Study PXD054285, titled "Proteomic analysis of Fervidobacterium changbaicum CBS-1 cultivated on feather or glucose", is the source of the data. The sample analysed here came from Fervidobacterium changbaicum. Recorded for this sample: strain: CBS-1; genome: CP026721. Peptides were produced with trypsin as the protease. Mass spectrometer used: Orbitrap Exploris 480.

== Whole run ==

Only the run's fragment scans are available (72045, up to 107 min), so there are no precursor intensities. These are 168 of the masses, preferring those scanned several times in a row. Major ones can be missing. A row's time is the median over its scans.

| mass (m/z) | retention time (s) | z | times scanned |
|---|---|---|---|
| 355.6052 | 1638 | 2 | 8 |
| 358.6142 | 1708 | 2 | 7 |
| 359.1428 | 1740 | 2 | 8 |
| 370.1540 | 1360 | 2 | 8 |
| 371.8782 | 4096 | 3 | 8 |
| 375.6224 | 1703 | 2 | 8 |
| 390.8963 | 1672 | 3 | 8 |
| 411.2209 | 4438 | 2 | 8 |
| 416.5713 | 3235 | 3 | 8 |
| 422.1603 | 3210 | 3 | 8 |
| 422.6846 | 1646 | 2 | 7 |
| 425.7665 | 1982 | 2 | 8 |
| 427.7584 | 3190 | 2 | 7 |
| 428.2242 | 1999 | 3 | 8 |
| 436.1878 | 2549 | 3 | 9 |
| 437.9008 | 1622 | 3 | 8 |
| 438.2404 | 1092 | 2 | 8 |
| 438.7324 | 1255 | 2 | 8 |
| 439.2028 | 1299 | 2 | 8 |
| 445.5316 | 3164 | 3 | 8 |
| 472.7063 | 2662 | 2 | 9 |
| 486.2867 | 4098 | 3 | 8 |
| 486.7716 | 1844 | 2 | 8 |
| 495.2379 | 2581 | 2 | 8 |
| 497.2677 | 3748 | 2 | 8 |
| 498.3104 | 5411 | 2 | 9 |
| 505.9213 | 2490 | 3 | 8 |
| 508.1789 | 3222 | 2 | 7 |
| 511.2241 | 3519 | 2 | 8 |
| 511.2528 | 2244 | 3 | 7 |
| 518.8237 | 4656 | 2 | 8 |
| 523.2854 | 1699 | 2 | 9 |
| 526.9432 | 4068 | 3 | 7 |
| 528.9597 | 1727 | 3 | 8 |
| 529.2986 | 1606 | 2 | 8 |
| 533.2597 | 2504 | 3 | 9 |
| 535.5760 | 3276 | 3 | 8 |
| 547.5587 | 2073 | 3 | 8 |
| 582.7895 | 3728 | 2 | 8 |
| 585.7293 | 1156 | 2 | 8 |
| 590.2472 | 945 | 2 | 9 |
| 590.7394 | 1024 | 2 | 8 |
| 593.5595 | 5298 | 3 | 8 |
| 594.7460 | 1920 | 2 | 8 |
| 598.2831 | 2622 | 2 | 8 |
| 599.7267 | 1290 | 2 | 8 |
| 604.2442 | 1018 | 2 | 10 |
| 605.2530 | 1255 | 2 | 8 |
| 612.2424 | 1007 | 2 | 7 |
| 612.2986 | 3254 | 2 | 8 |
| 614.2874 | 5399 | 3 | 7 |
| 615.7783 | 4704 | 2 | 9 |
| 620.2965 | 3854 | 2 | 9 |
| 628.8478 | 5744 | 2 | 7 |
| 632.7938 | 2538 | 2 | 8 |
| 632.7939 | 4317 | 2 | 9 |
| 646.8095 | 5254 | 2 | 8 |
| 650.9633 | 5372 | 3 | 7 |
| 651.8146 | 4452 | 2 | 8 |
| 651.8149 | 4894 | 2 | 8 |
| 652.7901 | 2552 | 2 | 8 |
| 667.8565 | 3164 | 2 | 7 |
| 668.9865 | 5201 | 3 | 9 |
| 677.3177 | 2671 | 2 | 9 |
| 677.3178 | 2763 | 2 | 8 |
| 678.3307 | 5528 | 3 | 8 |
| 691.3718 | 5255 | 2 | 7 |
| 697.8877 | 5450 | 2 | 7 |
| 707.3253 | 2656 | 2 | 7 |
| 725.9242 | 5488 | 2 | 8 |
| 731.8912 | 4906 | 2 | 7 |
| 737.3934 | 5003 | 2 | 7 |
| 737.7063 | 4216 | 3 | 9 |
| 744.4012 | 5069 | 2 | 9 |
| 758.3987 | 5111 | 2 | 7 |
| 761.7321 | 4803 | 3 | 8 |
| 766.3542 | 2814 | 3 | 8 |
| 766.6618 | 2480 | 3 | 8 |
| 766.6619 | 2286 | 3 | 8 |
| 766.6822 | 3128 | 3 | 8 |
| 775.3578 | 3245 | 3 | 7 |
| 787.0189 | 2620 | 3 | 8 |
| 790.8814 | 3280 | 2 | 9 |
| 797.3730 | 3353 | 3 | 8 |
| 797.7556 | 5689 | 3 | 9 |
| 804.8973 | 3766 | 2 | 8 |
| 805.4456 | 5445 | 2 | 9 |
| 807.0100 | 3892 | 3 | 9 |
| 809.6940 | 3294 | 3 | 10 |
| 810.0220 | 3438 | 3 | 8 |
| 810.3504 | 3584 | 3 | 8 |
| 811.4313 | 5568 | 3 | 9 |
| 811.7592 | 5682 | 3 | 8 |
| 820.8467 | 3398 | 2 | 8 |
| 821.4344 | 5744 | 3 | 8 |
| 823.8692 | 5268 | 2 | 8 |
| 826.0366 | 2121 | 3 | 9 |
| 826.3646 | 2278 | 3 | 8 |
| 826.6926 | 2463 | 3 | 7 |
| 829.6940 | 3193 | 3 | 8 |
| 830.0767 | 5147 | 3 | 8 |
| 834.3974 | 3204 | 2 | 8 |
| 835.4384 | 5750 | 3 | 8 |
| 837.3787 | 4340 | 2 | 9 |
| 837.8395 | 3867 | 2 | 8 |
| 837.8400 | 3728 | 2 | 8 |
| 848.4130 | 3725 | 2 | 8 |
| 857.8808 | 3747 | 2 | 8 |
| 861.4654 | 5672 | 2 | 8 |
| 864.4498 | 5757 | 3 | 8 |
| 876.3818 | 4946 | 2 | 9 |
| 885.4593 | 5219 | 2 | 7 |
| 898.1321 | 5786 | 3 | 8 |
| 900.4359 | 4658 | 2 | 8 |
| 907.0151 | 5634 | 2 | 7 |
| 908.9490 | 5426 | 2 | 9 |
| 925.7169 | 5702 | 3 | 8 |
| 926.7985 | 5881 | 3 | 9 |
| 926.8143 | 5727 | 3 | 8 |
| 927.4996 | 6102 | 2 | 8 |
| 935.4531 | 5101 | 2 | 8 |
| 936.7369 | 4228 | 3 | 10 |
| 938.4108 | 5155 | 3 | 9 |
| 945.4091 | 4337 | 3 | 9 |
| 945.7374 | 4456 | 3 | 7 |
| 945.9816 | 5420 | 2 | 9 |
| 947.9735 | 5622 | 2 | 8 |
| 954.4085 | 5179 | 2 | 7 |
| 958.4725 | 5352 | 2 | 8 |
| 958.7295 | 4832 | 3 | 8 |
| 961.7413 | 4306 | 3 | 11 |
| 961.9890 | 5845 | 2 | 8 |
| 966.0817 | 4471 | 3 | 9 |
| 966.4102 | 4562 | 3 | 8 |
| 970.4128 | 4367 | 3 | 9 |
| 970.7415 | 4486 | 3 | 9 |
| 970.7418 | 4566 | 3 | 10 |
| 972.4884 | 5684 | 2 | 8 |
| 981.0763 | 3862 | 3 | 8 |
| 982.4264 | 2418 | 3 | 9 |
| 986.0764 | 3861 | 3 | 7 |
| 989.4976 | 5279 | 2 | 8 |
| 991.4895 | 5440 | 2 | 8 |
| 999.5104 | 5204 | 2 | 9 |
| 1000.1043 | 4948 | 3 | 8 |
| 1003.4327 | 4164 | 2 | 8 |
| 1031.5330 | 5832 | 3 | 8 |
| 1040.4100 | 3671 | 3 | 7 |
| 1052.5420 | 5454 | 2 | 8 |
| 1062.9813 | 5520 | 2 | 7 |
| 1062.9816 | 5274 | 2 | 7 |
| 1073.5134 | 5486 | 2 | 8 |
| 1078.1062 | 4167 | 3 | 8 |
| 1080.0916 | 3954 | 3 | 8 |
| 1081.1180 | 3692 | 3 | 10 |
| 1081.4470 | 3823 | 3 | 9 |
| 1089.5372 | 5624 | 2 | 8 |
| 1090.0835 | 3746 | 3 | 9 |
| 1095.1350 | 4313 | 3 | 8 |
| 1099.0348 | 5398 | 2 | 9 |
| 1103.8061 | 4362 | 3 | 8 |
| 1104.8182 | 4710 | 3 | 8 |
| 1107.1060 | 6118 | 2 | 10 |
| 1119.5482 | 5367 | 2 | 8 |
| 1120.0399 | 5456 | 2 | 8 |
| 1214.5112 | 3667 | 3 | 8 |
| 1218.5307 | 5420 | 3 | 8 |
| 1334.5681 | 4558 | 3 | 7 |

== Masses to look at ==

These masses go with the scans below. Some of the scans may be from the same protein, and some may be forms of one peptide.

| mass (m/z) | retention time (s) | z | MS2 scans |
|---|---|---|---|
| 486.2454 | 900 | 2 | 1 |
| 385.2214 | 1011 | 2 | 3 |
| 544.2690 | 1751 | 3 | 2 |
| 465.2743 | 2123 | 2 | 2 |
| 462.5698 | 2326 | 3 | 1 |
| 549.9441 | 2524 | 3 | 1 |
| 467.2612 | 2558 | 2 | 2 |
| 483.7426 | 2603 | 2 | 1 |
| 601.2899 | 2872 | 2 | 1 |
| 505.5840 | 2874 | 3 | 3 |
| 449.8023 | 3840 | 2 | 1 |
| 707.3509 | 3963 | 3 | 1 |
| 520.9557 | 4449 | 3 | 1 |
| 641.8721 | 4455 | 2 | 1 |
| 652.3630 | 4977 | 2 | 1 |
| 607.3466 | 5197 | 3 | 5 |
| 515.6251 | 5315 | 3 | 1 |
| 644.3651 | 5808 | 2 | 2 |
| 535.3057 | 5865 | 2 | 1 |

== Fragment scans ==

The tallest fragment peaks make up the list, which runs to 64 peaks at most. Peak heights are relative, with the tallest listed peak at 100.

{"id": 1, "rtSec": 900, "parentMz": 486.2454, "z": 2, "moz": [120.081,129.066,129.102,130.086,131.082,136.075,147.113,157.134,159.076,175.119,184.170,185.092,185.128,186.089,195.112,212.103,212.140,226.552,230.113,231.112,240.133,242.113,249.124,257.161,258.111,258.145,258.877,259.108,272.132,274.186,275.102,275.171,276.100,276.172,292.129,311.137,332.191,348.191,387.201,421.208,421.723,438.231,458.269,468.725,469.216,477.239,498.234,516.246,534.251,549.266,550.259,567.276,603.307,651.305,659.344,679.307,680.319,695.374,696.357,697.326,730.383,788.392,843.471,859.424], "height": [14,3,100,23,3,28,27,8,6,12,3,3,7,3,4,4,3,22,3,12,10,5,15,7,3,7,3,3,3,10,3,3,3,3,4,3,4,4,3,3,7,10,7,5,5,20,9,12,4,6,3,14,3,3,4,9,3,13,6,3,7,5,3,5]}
ID: EFKEYQK
Conf.: very strong
Labelled peaks: 147.11 y1 +K; 275.17 y2 +Q; 438.23 y3 +Y; 567.28 y4 +E; 695.37 y5 +K; 348.19 y5++; 421.72 y6++ +F; 534.25 b4; 697.33 b5 +Y; 129.10 y1-H2O; 130.09 y1-NH3; 257.16 y2-H2O; 258.15 y2-NH3; 421.21 y3-NH3; 549.27 y4-H2O; 550.26 y4-NH3; 259.11 b2-H2O; 387.20 b3-H2O; 516.25 b4-H2O; 679.31 b5-H2O; 249.12 a2; 477.24 p-H2O++; 276.17 FK internal; 292.13 YQ internal; 120.08 immonium F; 136.08 immonium Y

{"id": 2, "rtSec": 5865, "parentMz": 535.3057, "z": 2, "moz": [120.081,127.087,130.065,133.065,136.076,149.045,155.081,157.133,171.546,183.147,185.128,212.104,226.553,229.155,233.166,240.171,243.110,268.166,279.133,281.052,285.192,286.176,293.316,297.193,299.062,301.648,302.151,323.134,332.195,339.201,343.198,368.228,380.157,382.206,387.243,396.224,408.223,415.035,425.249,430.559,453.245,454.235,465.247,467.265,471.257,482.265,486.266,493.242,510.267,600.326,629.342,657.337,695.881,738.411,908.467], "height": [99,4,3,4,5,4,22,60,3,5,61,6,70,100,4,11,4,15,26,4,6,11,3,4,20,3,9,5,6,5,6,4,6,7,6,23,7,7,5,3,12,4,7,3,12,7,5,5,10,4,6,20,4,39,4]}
ID: AIFPGIQGGPL
Conf.: very strong
Labelled peaks: 229.16 y2 +PL; 286.18 y3 +G; 343.20 y4 +G; 471.26 y5 +Q; 738.41 y8 +PGI; 185.13 b2 +AI; 332.20 b3 +F; 486.27 b5 +PG; 268.17 y3-H2O; 454.24 y5-NH3; 157.13 a2; 127.09 PG-CO internal; 155.08 PG internal; 212.10 GGP internal; 243.11 QGG internal; 302.15 FPG internal; 396.22 PGIQ internal; 453.25 PGIQG internal; 510.27 PGIQGG internal; 120.08 immonium F

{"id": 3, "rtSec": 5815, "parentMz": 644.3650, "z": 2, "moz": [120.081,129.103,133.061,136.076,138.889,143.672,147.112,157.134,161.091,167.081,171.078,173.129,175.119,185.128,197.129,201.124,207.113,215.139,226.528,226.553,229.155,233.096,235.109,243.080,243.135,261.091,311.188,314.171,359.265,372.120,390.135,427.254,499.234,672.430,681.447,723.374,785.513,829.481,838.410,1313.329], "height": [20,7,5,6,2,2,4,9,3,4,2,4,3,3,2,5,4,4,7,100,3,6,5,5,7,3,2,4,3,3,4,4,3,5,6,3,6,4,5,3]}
ID: EMEIIAELIVK
Conf.: strong
Labelled peaks: 147.11 y1 +K; 359.27 y3 +IV; 672.43 y6 +AEL; 785.51 y7 +I; 261.09 b2 +EM; 390.14 b3 +E; 129.10 y1-H2O; 229.16 y2-NH3; 243.08 b2-H2O; 372.12 b3-H2O; 233.10 a2

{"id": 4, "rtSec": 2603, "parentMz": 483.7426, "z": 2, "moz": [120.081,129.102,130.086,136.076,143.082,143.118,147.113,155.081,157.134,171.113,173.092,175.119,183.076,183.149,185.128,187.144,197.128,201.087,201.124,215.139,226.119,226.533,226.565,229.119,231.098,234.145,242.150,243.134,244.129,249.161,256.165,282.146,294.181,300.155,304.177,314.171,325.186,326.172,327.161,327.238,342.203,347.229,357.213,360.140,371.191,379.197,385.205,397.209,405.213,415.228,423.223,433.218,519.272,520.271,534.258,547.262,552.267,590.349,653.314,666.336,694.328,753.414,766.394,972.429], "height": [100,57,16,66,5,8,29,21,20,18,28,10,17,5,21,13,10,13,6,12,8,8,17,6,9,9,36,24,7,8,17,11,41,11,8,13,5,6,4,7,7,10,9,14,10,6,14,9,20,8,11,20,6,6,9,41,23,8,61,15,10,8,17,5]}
ID: EALTEEFK
Conf.: very strong
Labelled peaks: 147.11 y1 +K; 294.18 y2 +F; 423.22 y3 +E; 552.27 y4 +E; 653.31 y5 +T; 327.16 y5++; 766.39 y6 +L; 201.09 b2 +EA; 314.17 b3 +L; 129.10 y1-H2O; 130.09 y1-NH3; 405.21 y3-H2O; 534.26 y4-H2O; 183.08 b2-H2O; 397.21 b4-H2O; 173.09 a2; 360.14 TEE internal; 120.08 immonium F
Looks chimeric with: RFENFYDKLSK (3+), giving 234.15 y2; 304.18 b2; 347.23 y3; 433.22 b3; 547.26 b4; 590.35 y5; 694.33 b5; 753.41 y6

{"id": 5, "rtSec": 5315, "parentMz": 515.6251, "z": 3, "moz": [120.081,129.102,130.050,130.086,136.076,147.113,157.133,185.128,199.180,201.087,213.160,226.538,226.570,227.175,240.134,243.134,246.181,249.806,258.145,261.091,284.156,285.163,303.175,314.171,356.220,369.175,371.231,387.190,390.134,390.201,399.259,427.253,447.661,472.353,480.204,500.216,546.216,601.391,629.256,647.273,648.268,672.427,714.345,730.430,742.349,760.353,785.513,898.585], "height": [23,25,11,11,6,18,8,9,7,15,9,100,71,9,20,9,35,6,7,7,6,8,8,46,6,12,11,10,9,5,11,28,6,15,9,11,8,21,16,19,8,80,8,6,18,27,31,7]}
Against scan 3, the neutral mass is about 257.14 Da heavier. Shared peaks include scan 3's y1, y6 and y7. Shifted by that mass: that scan's b3 to 647.27 (b5 here).
ID: EKEMEIIAELIVK
Conf.: very strong
Labelled peaks: 147.11 y1 +K; 246.18 y2 +V; 472.35 y4 +LI; 601.39 y5 +E; 672.43 y6 +A; 785.51 y7 +I; 258.15 b2 +EK; 387.19 b3 +E; 647.27 b5 +ME; 760.35 b6 +I; 129.10 y1-H2O; 130.09 y1-NH3; 240.13 b2-H2O; 369.18 b3-H2O; 500.22 b4-H2O; 629.26 b5-H2O; 742.35 b6-H2O; 157.13 IA-CO internal; 185.13 IA internal; 199.18 II-CO internal; 201.09 AE internal; 213.16 IV internal; 227.18 II internal; 243.13 EI internal; 261.09 EM internal; 314.17 IAE internal; 356.22 EII internal; 390.13 EME internal; 427.25 EIIA internal

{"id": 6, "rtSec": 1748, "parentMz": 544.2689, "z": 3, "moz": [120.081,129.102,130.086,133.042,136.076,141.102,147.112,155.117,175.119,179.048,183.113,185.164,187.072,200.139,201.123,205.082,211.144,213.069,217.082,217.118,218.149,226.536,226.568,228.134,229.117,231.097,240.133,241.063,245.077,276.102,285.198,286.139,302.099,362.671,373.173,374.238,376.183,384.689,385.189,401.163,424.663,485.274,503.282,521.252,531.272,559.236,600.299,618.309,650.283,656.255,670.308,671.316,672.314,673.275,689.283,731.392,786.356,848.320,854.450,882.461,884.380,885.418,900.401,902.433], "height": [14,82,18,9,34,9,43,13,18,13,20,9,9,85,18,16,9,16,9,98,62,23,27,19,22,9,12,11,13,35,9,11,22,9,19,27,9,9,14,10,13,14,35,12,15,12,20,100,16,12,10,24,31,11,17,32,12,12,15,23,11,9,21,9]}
ID: NIKDEEGNIDEGVAK
Conf.: very strong
Labelled peaks: 147.11 y1 +K; 218.15 y2 +A; 374.24 y4 +GV; 503.28 y5 +E; 618.31 y6 +D; 731.39 y7 +I; 228.13 b2 +NI; 600.30 b5 +KDE; 786.36 b7 +EG; 900.40 b8 +N; 129.10 y1-H2O; 130.09 y1-NH3; 201.12 y2-NH3; 485.27 y5-H2O; 200.14 a2; 286.14 EGV internal; 302.10 DEG internal; 373.17 KDE internal; 401.16 DEGV internal

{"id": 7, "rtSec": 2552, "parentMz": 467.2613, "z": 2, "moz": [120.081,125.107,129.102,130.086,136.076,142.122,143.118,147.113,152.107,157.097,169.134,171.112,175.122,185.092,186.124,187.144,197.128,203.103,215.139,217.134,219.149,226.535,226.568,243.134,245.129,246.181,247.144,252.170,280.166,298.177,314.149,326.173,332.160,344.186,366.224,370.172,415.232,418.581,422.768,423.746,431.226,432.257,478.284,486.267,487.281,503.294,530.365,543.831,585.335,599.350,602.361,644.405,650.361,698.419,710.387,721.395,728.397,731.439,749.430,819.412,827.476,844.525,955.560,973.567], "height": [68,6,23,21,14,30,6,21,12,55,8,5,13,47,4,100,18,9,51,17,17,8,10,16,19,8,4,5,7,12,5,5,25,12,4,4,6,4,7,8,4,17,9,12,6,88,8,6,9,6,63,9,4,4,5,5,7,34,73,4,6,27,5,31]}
ID: SPFVASGIR
Conf.: very strong
Labelled peaks: 432.26 y4; 503.29 y5 +A; 602.36 y6 +V; 749.43 y7 +F; 423.75 y8++ +P; 185.09 b2 +SP; 332.16 b3 +F; 431.23 b4 +V; 415.23 y4-NH3; 486.27 y5-NH3; 585.34 y6-NH3; 314.15 b3-H2O; 157.10 a2; 143.12 VA-CO internal; 171.11 VA internal; 217.13 PF-CO internal; 219.15 FV-CO internal; 245.13 PF internal; 247.14 FV internal; 120.08 immonium F
Looks chimeric with: LTTLELSNGKVVK (3+), giving 147.11 y1; 215.14 b2; 246.18 y2; 530.37 y5; 644.41 y6; 731.44 y7; 844.53 y8; 973.57 y9

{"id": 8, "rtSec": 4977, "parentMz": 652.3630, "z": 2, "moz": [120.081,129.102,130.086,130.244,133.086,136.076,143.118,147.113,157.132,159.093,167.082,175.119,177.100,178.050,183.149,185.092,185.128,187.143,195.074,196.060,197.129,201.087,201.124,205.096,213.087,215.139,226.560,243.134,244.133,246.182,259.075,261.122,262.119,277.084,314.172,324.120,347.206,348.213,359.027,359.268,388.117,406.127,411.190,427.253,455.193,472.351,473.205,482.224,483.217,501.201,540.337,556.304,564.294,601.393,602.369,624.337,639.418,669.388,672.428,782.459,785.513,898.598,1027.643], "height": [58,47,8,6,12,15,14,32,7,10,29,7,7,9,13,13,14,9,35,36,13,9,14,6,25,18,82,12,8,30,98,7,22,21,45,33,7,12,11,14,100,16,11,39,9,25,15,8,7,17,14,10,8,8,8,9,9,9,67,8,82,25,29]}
Compared with scan 3, this peptide measures about 16.00 Da heavier. Shared peaks include scan 3's y1, y3, y6 and y7. Moved by the same mass: that scan's b2 to 277.08, b3 to 406.13.
ID: EM(+15.99)EIIAELIVK
Conf.: very strong
Labelled peaks: 147.11 y1 +K; 246.18 y2 +V; 359.27 y3 +I; 472.35 y4 +L; 601.39 y5 +E; 672.43 y6 +A; 785.51 y7 +I; 898.60 y8 +I; 1027.64 y9 +E; 277.08 b2 +EM(+15.99); 406.13 b3 +E; 129.10 y1-H2O; 130.09 y1-NH3; 213.09 b2-CH4SO; 259.08 b2-H2O; 388.12 b3-H2O; 501.20 b4-H2O; 157.13 IA-CO internal; 185.13 IA internal; 201.09 AE internal; 215.14 EI-CO internal; 243.13 EI internal; 314.17 IAE internal; 427.25 EIIA internal

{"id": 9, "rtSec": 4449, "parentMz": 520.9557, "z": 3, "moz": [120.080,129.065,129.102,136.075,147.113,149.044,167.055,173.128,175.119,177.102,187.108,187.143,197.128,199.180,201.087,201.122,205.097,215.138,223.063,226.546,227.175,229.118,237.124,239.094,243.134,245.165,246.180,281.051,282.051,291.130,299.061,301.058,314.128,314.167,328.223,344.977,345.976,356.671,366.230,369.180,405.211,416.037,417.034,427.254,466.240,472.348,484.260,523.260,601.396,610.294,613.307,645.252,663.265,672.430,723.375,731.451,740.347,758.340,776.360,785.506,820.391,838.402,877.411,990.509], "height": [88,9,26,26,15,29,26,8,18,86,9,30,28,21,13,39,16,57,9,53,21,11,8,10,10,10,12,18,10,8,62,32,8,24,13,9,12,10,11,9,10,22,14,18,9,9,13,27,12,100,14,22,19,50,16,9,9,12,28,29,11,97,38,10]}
Compared with scan 5, this peptide measures about 15.99 Da heavier. Recurring here: scan 5's y1, y2, y4, y5, y6 and y7. Shifted by that mass: that scan's b5 to 663.27, b6 to 776.36.
ID: EKEM(+15.99)EIIAELIVK
Conf.: strong
Labelled peaks: 147.11 y1 +K; 246.18 y2 +V; 472.35 y4 +LI; 601.40 y5 +E; 672.43 y6 +A; 785.51 y7 +I; 663.27 b5; 776.36 b6 +I; 129.10 y1-H2O; 369.18 b3-H2O; 645.25 b5-H2O; 758.34 b6-H2O

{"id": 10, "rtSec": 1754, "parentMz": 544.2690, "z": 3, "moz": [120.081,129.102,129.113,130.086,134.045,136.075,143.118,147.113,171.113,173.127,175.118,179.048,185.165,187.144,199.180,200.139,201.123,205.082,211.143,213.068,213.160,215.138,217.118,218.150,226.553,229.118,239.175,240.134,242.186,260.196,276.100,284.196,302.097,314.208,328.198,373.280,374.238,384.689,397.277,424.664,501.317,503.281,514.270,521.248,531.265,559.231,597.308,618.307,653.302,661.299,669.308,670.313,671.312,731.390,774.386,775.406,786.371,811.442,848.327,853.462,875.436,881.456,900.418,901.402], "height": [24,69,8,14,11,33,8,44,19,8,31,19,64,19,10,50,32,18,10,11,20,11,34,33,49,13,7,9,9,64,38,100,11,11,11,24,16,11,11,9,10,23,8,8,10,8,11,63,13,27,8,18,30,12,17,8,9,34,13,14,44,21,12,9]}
Same precursor as scan 6 and at about the same time. Shared peaks include scan 6's b7, y1, y2, y4, y5, y6 and y7.
ID: NIKDEEGNIDEGVAK
Conf.: very strong
Labelled peaks: 147.11 y1 +K; 218.15 y2 +A; 374.24 y4 +GV; 503.28 y5 +E; 618.31 y6 +D; 731.39 y7 +I; 786.37 b7; 129.10 y1-H2O; 130.09 y1-NH3; 201.12 y2-NH3; 200.14 a2; 302.10 DEG internal

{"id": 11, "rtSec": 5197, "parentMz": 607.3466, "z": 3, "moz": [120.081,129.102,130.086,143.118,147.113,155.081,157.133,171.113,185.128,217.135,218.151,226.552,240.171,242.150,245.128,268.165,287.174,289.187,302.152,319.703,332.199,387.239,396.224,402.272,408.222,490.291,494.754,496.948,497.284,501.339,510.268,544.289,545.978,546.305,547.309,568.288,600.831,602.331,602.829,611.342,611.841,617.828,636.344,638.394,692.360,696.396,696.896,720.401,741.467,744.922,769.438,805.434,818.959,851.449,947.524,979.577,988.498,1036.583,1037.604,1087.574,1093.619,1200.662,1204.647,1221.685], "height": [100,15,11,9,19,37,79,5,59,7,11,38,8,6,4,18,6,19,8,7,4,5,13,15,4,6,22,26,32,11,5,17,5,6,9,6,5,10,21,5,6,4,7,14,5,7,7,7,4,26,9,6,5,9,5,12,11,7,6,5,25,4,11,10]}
Relative to scan 2, this peptide measures about 750.42 Da heavier. Recurring here: that scan's b2 and b3. Moved by the same mass: that scan's y2 to 979.58 (y9 here), y4 to 1093.62 (y11 here), y5 to 1221.69 (y12 here).
ID: AIFPGIQGGPLMHVIAAK
Conf.: very strong
Labelled peaks: 147.11 y1 +K; 218.15 y2 +A; 289.19 y3 +A; 402.27 y4 +I; 501.34 y5 +V; 638.39 y6 +H; 319.70 y6++; 769.44 y7 +M; 979.58 y9 +PL; 490.29 y9++; 1093.62 y11 +GG; 547.31 y11++; 1221.69 y12 +Q; 611.34 y12++; 696.40 y14++ +GI; 744.92 y15++ +P; 496.95 y15+++; 185.13 b2 +AI; 332.20 b3 +F; 129.10 y1-H2O; 130.09 y1-NH3; 1204.65 y12-NH3; 602.83 y12-NH3++; 157.13 a2; 143.12 GI-CO internal; 155.08 PG internal; 171.11 GI internal; 217.14 FP-CO internal; 242.15 IQ internal; 245.13 FP internal; 268.17 PGI internal; 302.15 FPG internal; 396.22 PGIQ internal; 510.27 PGIQGG internal; 120.08 immonium F; 497.28 y15+++ iso1; 611.84 y12++ iso1; 696.90 y14++ iso1

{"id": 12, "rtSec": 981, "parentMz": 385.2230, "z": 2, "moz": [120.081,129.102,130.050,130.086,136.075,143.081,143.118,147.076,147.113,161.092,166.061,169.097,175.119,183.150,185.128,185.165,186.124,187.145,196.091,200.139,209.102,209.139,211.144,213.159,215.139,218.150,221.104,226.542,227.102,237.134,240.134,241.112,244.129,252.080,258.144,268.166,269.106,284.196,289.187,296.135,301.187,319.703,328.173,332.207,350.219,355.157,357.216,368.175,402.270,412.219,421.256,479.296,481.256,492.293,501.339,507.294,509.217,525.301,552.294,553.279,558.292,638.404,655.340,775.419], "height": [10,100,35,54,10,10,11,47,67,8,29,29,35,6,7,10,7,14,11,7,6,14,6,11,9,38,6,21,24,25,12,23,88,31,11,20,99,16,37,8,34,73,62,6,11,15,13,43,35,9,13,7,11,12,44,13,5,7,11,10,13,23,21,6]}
Relative to scan 11, this peptide measures about 1050.59 Da lighter. Shared peaks include that scan's y1, y2, y3, y4, y5, y6 and y6++.
ID: MHVIAAK
Conf.: very strong
Labelled peaks: 147.11 y1 +K; 218.15 y2 +A; 289.19 y3 +A; 402.27 y4 +I; 501.34 y5 +V; 638.40 y6 +H; 319.70 y6++; 269.11 b2 +MH; 368.18 b3 +V; 481.26 b4 +I; 552.29 b5 +A; 129.10 y1-H2O; 130.09 y1-NH3; 200.14 y2-H2O; 241.11 a2; 284.20 VIA internal; 350.22 HVI internal; 421.26 HVIA internal

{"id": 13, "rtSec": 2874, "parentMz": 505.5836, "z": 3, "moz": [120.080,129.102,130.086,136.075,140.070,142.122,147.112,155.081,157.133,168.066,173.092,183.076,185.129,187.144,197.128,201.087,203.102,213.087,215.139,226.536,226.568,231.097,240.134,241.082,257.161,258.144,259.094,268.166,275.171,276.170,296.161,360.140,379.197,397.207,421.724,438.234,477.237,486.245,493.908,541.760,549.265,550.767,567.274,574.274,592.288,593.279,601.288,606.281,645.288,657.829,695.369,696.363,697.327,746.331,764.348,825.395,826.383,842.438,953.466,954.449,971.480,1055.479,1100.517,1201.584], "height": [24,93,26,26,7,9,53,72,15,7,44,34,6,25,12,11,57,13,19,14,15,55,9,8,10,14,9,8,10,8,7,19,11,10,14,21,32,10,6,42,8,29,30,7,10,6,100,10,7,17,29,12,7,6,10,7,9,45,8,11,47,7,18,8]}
Relative to scan 1, the neutral mass is about 543.25 Da heavier. Shared peaks include that scan's y1, y2, y3, y4, y5 and y6++.
ID: EALTEEFKEYQK
Conf.: very strong
Labelled peaks: 147.11 y1 +K; 275.17 y2 +Q; 438.23 y3 +Y; 567.27 y4 +E; 695.37 y5 +K; 842.44 y6 +F; 421.72 y6++; 971.48 y7 +E; 486.25 y7++; 1100.52 y8 +E; 550.77 y8++; 601.29 y9++ +T; 657.83 y10++ +L; 201.09 b2 +EA; 129.10 y1-H2O; 130.09 y1-NH3; 257.16 y2-H2O; 258.14 y2-NH3; 549.27 y4-H2O; 953.47 y7-H2O; 954.45 y7-NH3; 477.24 y7-H2O++; 541.76 y8-H2O++; 592.29 y9-H2O++; 183.08 b2-H2O; 296.16 b3-H2O; 397.21 b4-H2O; 173.09 a2; 157.13 AL-CO internal; 185.13 AL internal; 187.14 LT-CO internal; 197.13 LT-H2O internal; 203.10 TE-CO internal; 213.09 TE-H2O internal; 215.14 LT internal; 231.10 TE internal; 241.08 EE-H2O internal; 259.09 EE internal; 276.17 FK internal; 360.14 TEE internal; 120.08 immonium F; 136.08 immonium Y

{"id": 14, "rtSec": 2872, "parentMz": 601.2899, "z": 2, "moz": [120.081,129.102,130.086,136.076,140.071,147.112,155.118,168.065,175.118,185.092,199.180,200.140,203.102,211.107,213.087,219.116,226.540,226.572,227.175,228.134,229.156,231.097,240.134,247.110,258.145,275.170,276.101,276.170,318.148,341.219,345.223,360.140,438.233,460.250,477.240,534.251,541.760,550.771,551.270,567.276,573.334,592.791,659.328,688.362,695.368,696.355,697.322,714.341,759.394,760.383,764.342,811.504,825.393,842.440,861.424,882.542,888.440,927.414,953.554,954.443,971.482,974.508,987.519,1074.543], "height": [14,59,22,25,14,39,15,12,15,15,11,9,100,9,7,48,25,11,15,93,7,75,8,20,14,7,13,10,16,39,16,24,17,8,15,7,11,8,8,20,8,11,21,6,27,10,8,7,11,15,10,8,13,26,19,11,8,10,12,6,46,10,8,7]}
Relative to scan 1, the neutral mass is about 230.09 Da heavier. Recurring here: that scan's y1, y2, y3, y4 and y5. Moved by the same mass: that scan's b4 to 764.34 (b6 here), b5 to 927.41 (b7 here).
ID: TEEFKEYQK
Conf.: very strong
Labelled peaks: 147.11 y1 +K; 275.17 y2 +Q; 438.23 y3 +Y; 567.28 y4 +E; 695.37 y5 +K; 842.44 y6 +F; 971.48 y7 +E; 550.77 y8++ +E; 231.10 b2 +TE; 360.14 b3 +E; 764.34 b6 +FKE; 927.41 b7 +Y; 129.10 y1-H2O; 130.09 y1-NH3; 258.15 y2-NH3; 954.44 y7-NH3; 477.24 y7-H2O++; 541.76 y8-H2O++; 213.09 b2-H2O; 203.10 a2; 276.17 FK internal; 534.25 EEFK internal; 120.08 immonium F; 136.08 immonium Y; 551.27 y8++ iso1

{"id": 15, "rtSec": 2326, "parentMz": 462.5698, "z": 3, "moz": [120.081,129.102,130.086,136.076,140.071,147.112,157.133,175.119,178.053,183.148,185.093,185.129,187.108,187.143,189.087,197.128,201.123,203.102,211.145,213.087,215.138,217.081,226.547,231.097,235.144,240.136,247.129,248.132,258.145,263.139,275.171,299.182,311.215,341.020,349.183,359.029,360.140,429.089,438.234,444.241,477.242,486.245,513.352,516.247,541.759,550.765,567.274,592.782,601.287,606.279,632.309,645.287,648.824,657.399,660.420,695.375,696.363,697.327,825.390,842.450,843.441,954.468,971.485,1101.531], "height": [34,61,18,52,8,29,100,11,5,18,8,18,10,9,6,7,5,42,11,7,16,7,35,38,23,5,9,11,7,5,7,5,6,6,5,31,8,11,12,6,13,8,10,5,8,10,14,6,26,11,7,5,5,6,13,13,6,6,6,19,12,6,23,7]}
Relative to scan 13, the neutral mass is about 129.04 Da lighter. The peaks in common include scan 13's y3, y4, y5, y6, y7, y7++, y8++ and y9++.
ID: ALTEEFKEYQK
Conf.: very strong
Labelled peaks: 147.11 y1 +K; 275.17 y2 +Q; 438.23 y3 +Y; 567.27 y4 +E; 695.38 y5 +K; 842.45 y6 +F; 971.49 y7 +E; 486.25 y7++; 550.77 y8++ +E; 601.29 y9++ +T; 185.13 b2 +AL; 129.10 y1-H2O; 130.09 y1-NH3; 258.15 y2-NH3; 954.47 y7-NH3; 477.24 y7-H2O++; 541.76 y8-H2O++; 592.78 y9-NH3++; 648.82 y10-H2O++; 157.13 a2; 187.14 LT-CO internal; 197.13 LT-H2O internal; 203.10 TE-CO internal; 213.09 TE-H2O internal; 215.14 LT internal; 231.10 TE internal; 360.14 TEE internal; 120.08 immonium F; 136.08 immonium Y

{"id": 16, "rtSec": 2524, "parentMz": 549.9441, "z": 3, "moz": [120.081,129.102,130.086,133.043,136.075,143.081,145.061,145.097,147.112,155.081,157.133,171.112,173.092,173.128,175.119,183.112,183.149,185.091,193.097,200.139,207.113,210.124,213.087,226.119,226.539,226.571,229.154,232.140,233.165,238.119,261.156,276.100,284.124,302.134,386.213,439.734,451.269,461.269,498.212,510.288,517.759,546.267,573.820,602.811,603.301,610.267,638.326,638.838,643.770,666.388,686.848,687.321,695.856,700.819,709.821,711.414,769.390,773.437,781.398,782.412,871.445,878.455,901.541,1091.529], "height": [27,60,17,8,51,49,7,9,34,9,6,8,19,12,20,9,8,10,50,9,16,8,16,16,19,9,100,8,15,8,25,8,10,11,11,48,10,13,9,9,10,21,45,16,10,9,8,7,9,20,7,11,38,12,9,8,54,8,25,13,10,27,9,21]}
ID: AAETALGYC(+57.02)HITVNK
Conf.: very strong
Labelled peaks: 147.11 y1 +K; 261.16 y2 +N; 461.27 y4 +TV; 711.41 y6 +HI; 871.45 y7 +C(+57.02); 517.76 y8++ +Y; 1091.53 y9 +G; 546.27 y9++; 602.81 y10++ +L; 638.33 y11++ +A; 143.08 b2 +AA; 129.10 y1-H2O; 130.09 y1-NH3; 284.12 AET-H2O internal; 302.13 AET internal; 451.27 HITV internal; 133.04 immonium C(cam); 136.08 immonium Y

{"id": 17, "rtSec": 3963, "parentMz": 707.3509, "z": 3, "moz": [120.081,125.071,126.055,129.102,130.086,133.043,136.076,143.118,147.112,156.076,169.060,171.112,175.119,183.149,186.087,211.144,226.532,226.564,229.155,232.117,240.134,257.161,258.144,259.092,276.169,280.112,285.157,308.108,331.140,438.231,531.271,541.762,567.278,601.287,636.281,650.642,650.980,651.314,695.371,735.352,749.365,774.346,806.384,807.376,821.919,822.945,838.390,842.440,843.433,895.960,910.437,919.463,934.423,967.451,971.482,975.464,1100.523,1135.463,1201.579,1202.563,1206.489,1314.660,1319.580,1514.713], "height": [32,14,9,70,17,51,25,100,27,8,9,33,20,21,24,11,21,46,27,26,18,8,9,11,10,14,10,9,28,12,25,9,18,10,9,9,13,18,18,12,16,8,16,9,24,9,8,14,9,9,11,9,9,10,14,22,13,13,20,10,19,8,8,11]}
Relative to scan 13, this peptide measures about 605.30 Da heavier. The peaks in common include scan 13's y1, y3, y4, y5, y6, y7, y8 and y9++. Shifted by that mass: that scan's b2 to 806.38 (b7 here).
ID: AVC(+57.02)FKEALTEEFKEYQK
Conf.: very strong
Labelled peaks: 147.11 y1 +K; 438.23 y3 +YQ; 567.28 y4 +E; 695.37 y5 +K; 842.44 y6 +F; 971.48 y7 +E; 1100.52 y8 +E; 1201.58 y9 +T; 601.29 y9++; 1314.66 y10 +L; 1514.71 y12 +EA; 821.92 y13++ +K; 975.46 y15++ +C(+57.02)F; 650.64 y15+++; 171.11 b2 +AV; 331.14 b3 +C(+57.02); 735.35 b6 +FKE; 806.38 b7 +A; 919.46 b8 +L; 129.10 y1-H2O; 130.09 y1-NH3; 257.16 y2-H2O; 258.14 y2-NH3; 541.76 y8-H2O++; 749.37 y12-NH3++; 143.12 a2; 259.09 EE internal; 276.17 FK internal; 280.11 C(+57.02)F-CO internal; 308.11 C(+57.02)F internal; 120.08 immonium F; 133.04 immonium C(cam); 136.08 immonium Y; 650.98 y15+++ iso1; 651.31 y15+++ iso2

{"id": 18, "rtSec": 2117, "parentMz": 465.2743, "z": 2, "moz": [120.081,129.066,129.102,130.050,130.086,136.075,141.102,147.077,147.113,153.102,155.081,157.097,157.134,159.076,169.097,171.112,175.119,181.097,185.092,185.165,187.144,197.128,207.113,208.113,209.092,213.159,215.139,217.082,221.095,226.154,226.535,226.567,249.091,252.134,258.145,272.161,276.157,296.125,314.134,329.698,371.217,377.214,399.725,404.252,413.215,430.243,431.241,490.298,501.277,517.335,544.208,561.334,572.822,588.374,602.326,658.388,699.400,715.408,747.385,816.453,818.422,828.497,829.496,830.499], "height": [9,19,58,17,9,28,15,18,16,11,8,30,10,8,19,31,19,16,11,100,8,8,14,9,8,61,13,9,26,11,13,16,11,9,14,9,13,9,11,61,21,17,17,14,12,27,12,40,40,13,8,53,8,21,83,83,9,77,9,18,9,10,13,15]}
ID: LGTPALTTR
Conf.: very strong
Labelled peaks: 175.12 y1 +R; 377.21 y3 +TT; 490.30 y4 +L; 561.33 y5 +A; 658.39 y6 +P; 329.70 y6++; 816.45 y8 +GT; 171.11 b2 +LG; 272.16 b3 +T; 371.22 y7-H2O++; 399.73 y8-H2O++; 153.10 b2-H2O
Looks chimeric with: M(+15.99)TPSELEALKEK (3+), giving 147.11 y1; 249.09 b2; 276.16 y2; 404.25 y3; 517.34 y4; 588.37 y5; 830.50 y7

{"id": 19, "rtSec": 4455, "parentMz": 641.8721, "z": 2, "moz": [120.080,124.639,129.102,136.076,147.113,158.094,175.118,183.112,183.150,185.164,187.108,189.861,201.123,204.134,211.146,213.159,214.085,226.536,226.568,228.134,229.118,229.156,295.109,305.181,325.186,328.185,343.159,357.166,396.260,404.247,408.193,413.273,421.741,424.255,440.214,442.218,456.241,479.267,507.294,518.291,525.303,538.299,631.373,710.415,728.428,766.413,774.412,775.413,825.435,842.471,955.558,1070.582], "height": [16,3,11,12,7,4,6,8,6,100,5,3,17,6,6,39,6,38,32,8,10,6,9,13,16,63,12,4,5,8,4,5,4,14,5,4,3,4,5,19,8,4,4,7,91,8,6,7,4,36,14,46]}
ID: LVDLNPLNVTGK
Conf.: very strong
Labelled peaks: 147.11 y1 +K; 204.13 y2 +G; 305.18 y3 +T; 404.25 y4 +V; 518.29 y5 +N; 631.37 y6 +L; 728.43 y7 +P; 842.47 y8 +N; 421.74 y8++; 955.56 y9 +L; 1070.58 y10 +D; 213.16 b2 +LV; 328.19 b3 +D; 129.10 y1-H2O; 187.11 y2-NH3; 710.42 y7-H2O; 825.44 y8-NH3; 185.16 a2; 183.11 VT-H2O internal; 201.12 VT internal; 228.13 LN internal; 229.12 DL internal; 325.19 LNP internal; 343.16 DLN internal; 424.26 PLNV internal; 440.21 DLNP internal; 525.30 PLNVT internal

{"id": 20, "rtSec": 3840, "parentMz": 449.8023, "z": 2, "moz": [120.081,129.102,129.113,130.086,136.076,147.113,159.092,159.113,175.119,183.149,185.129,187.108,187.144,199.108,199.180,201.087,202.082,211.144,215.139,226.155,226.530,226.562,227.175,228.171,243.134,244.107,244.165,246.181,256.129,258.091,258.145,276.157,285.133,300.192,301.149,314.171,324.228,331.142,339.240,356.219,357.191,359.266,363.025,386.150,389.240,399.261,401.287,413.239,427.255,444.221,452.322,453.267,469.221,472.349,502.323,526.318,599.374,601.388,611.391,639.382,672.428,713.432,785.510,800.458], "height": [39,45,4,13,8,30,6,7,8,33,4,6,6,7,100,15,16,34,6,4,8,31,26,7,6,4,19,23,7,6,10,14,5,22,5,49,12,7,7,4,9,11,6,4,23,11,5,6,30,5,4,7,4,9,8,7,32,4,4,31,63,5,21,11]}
Against scan 3, this peptide measures about 389.13 Da lighter. Recurring here: scan 3's y1, y3, y6 and y7.
ID: IIAELIVK
Conf.: strong
Labelled peaks: 147.11 y1 +K; 246.18 y2 +V; 359.27 y3 +I; 472.35 y4 +L; 601.39 y5 +E; 672.43 y6 +A; 785.51 y7 +I; 227.18 b2 +II; 427.26 b4 +AE; 129.10 y1-H2O; 130.09 y1-NH3; 228.17 y2-H2O; 199.18 a2; 399.26 a4; 314.17 IAE internal; 356.22 ELI internal

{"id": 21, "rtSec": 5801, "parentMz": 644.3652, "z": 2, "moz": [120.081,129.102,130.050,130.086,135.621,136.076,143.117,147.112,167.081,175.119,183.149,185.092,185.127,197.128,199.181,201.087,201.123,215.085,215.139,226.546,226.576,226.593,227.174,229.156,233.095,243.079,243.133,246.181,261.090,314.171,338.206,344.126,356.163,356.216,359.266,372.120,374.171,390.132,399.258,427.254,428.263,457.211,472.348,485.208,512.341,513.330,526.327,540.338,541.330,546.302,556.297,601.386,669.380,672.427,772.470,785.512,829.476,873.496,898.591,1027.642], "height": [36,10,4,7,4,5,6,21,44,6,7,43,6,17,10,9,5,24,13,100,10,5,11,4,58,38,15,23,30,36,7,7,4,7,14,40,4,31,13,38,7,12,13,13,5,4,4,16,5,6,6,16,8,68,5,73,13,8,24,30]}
The same precursor as scan 3 and at about the same time. The peaks in common include scan 3's b2, b3, y1, y3, y6 and y7.
ID: EMEIIAELIVK
Conf.: very strong
Labelled peaks: 147.11 y1 +K; 246.18 y2 +V; 359.27 y3 +I; 472.35 y4 +L; 601.39 y5 +E; 672.43 y6 +A; 785.51 y7 +I; 898.59 y8 +I; 1027.64 y9 +E; 261.09 b2 +EM; 390.13 b3 +E; 129.10 y1-H2O; 130.09 y1-NH3; 229.16 y2-NH3; 243.08 b2-H2O; 372.12 b3-H2O; 485.21 b4-H2O; 233.10 a2; 185.13 IA internal; 199.18 II-CO internal; 201.09 AE internal; 215.14 EI-CO internal; 227.17 II internal; 243.13 EI internal; 314.17 IAE internal; 338.21 EII-H2O internal; 356.16 MEI-H2O internal; 356.22 EII internal; 374.17 MEI internal; 427.25 EIIA internal

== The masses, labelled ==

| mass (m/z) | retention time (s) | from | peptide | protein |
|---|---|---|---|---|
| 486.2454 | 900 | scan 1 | EFKEYQK | glyA |
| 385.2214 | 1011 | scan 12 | MHVIAAK | glyA |
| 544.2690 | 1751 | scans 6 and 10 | NIKDEEGNIDEGVAK | glyA |
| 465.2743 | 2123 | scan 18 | LGTPALTTR | glyA |
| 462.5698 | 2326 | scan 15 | ALTEEFKEYQK | glyA |
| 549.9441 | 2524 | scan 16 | AAETALGYC(+57.02)HITVNK | glyA |
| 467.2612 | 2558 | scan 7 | SPFVASGIR | glyA |
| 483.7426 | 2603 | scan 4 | EALTEEFK | glyA |
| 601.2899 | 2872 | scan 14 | TEEFKEYQK | glyA |
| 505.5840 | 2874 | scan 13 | EALTEEFKEYQK | glyA |
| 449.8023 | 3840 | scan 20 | IIAELIVK | glyA |
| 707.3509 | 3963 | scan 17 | AVC(+57.02)FKEALTEEFKEYQK | glyA |
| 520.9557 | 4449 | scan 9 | EKEM(+15.99)EIIAELIVK | glyA |
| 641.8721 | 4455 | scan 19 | LVDLNPLNVTGK | glyA |
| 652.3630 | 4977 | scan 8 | EM(+15.99)EIIAELIVK | glyA |
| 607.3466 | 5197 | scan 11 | AIFPGIQGGPLMHVIAAK | glyA |
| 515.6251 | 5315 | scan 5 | EKEMEIIAELIVK | glyA |
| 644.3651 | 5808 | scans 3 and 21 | EMEIIAELIVK | glyA |
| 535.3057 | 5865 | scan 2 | AIFPGIQGGPL | glyA |

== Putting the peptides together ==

- Scans 1, 2, 3, 4, 5, 6, 7, 8, 9, 10, 11, 12, 13, 14, 15, 16, 17, 18, 19, 20 and 21: 17 peptides of Serine hydroxymethyltransferase (glyA, A0ABX5QPU7). These scans cover residues 251-285, 316-342, 351-368, 372-384 and 388-402 of its 425 residues.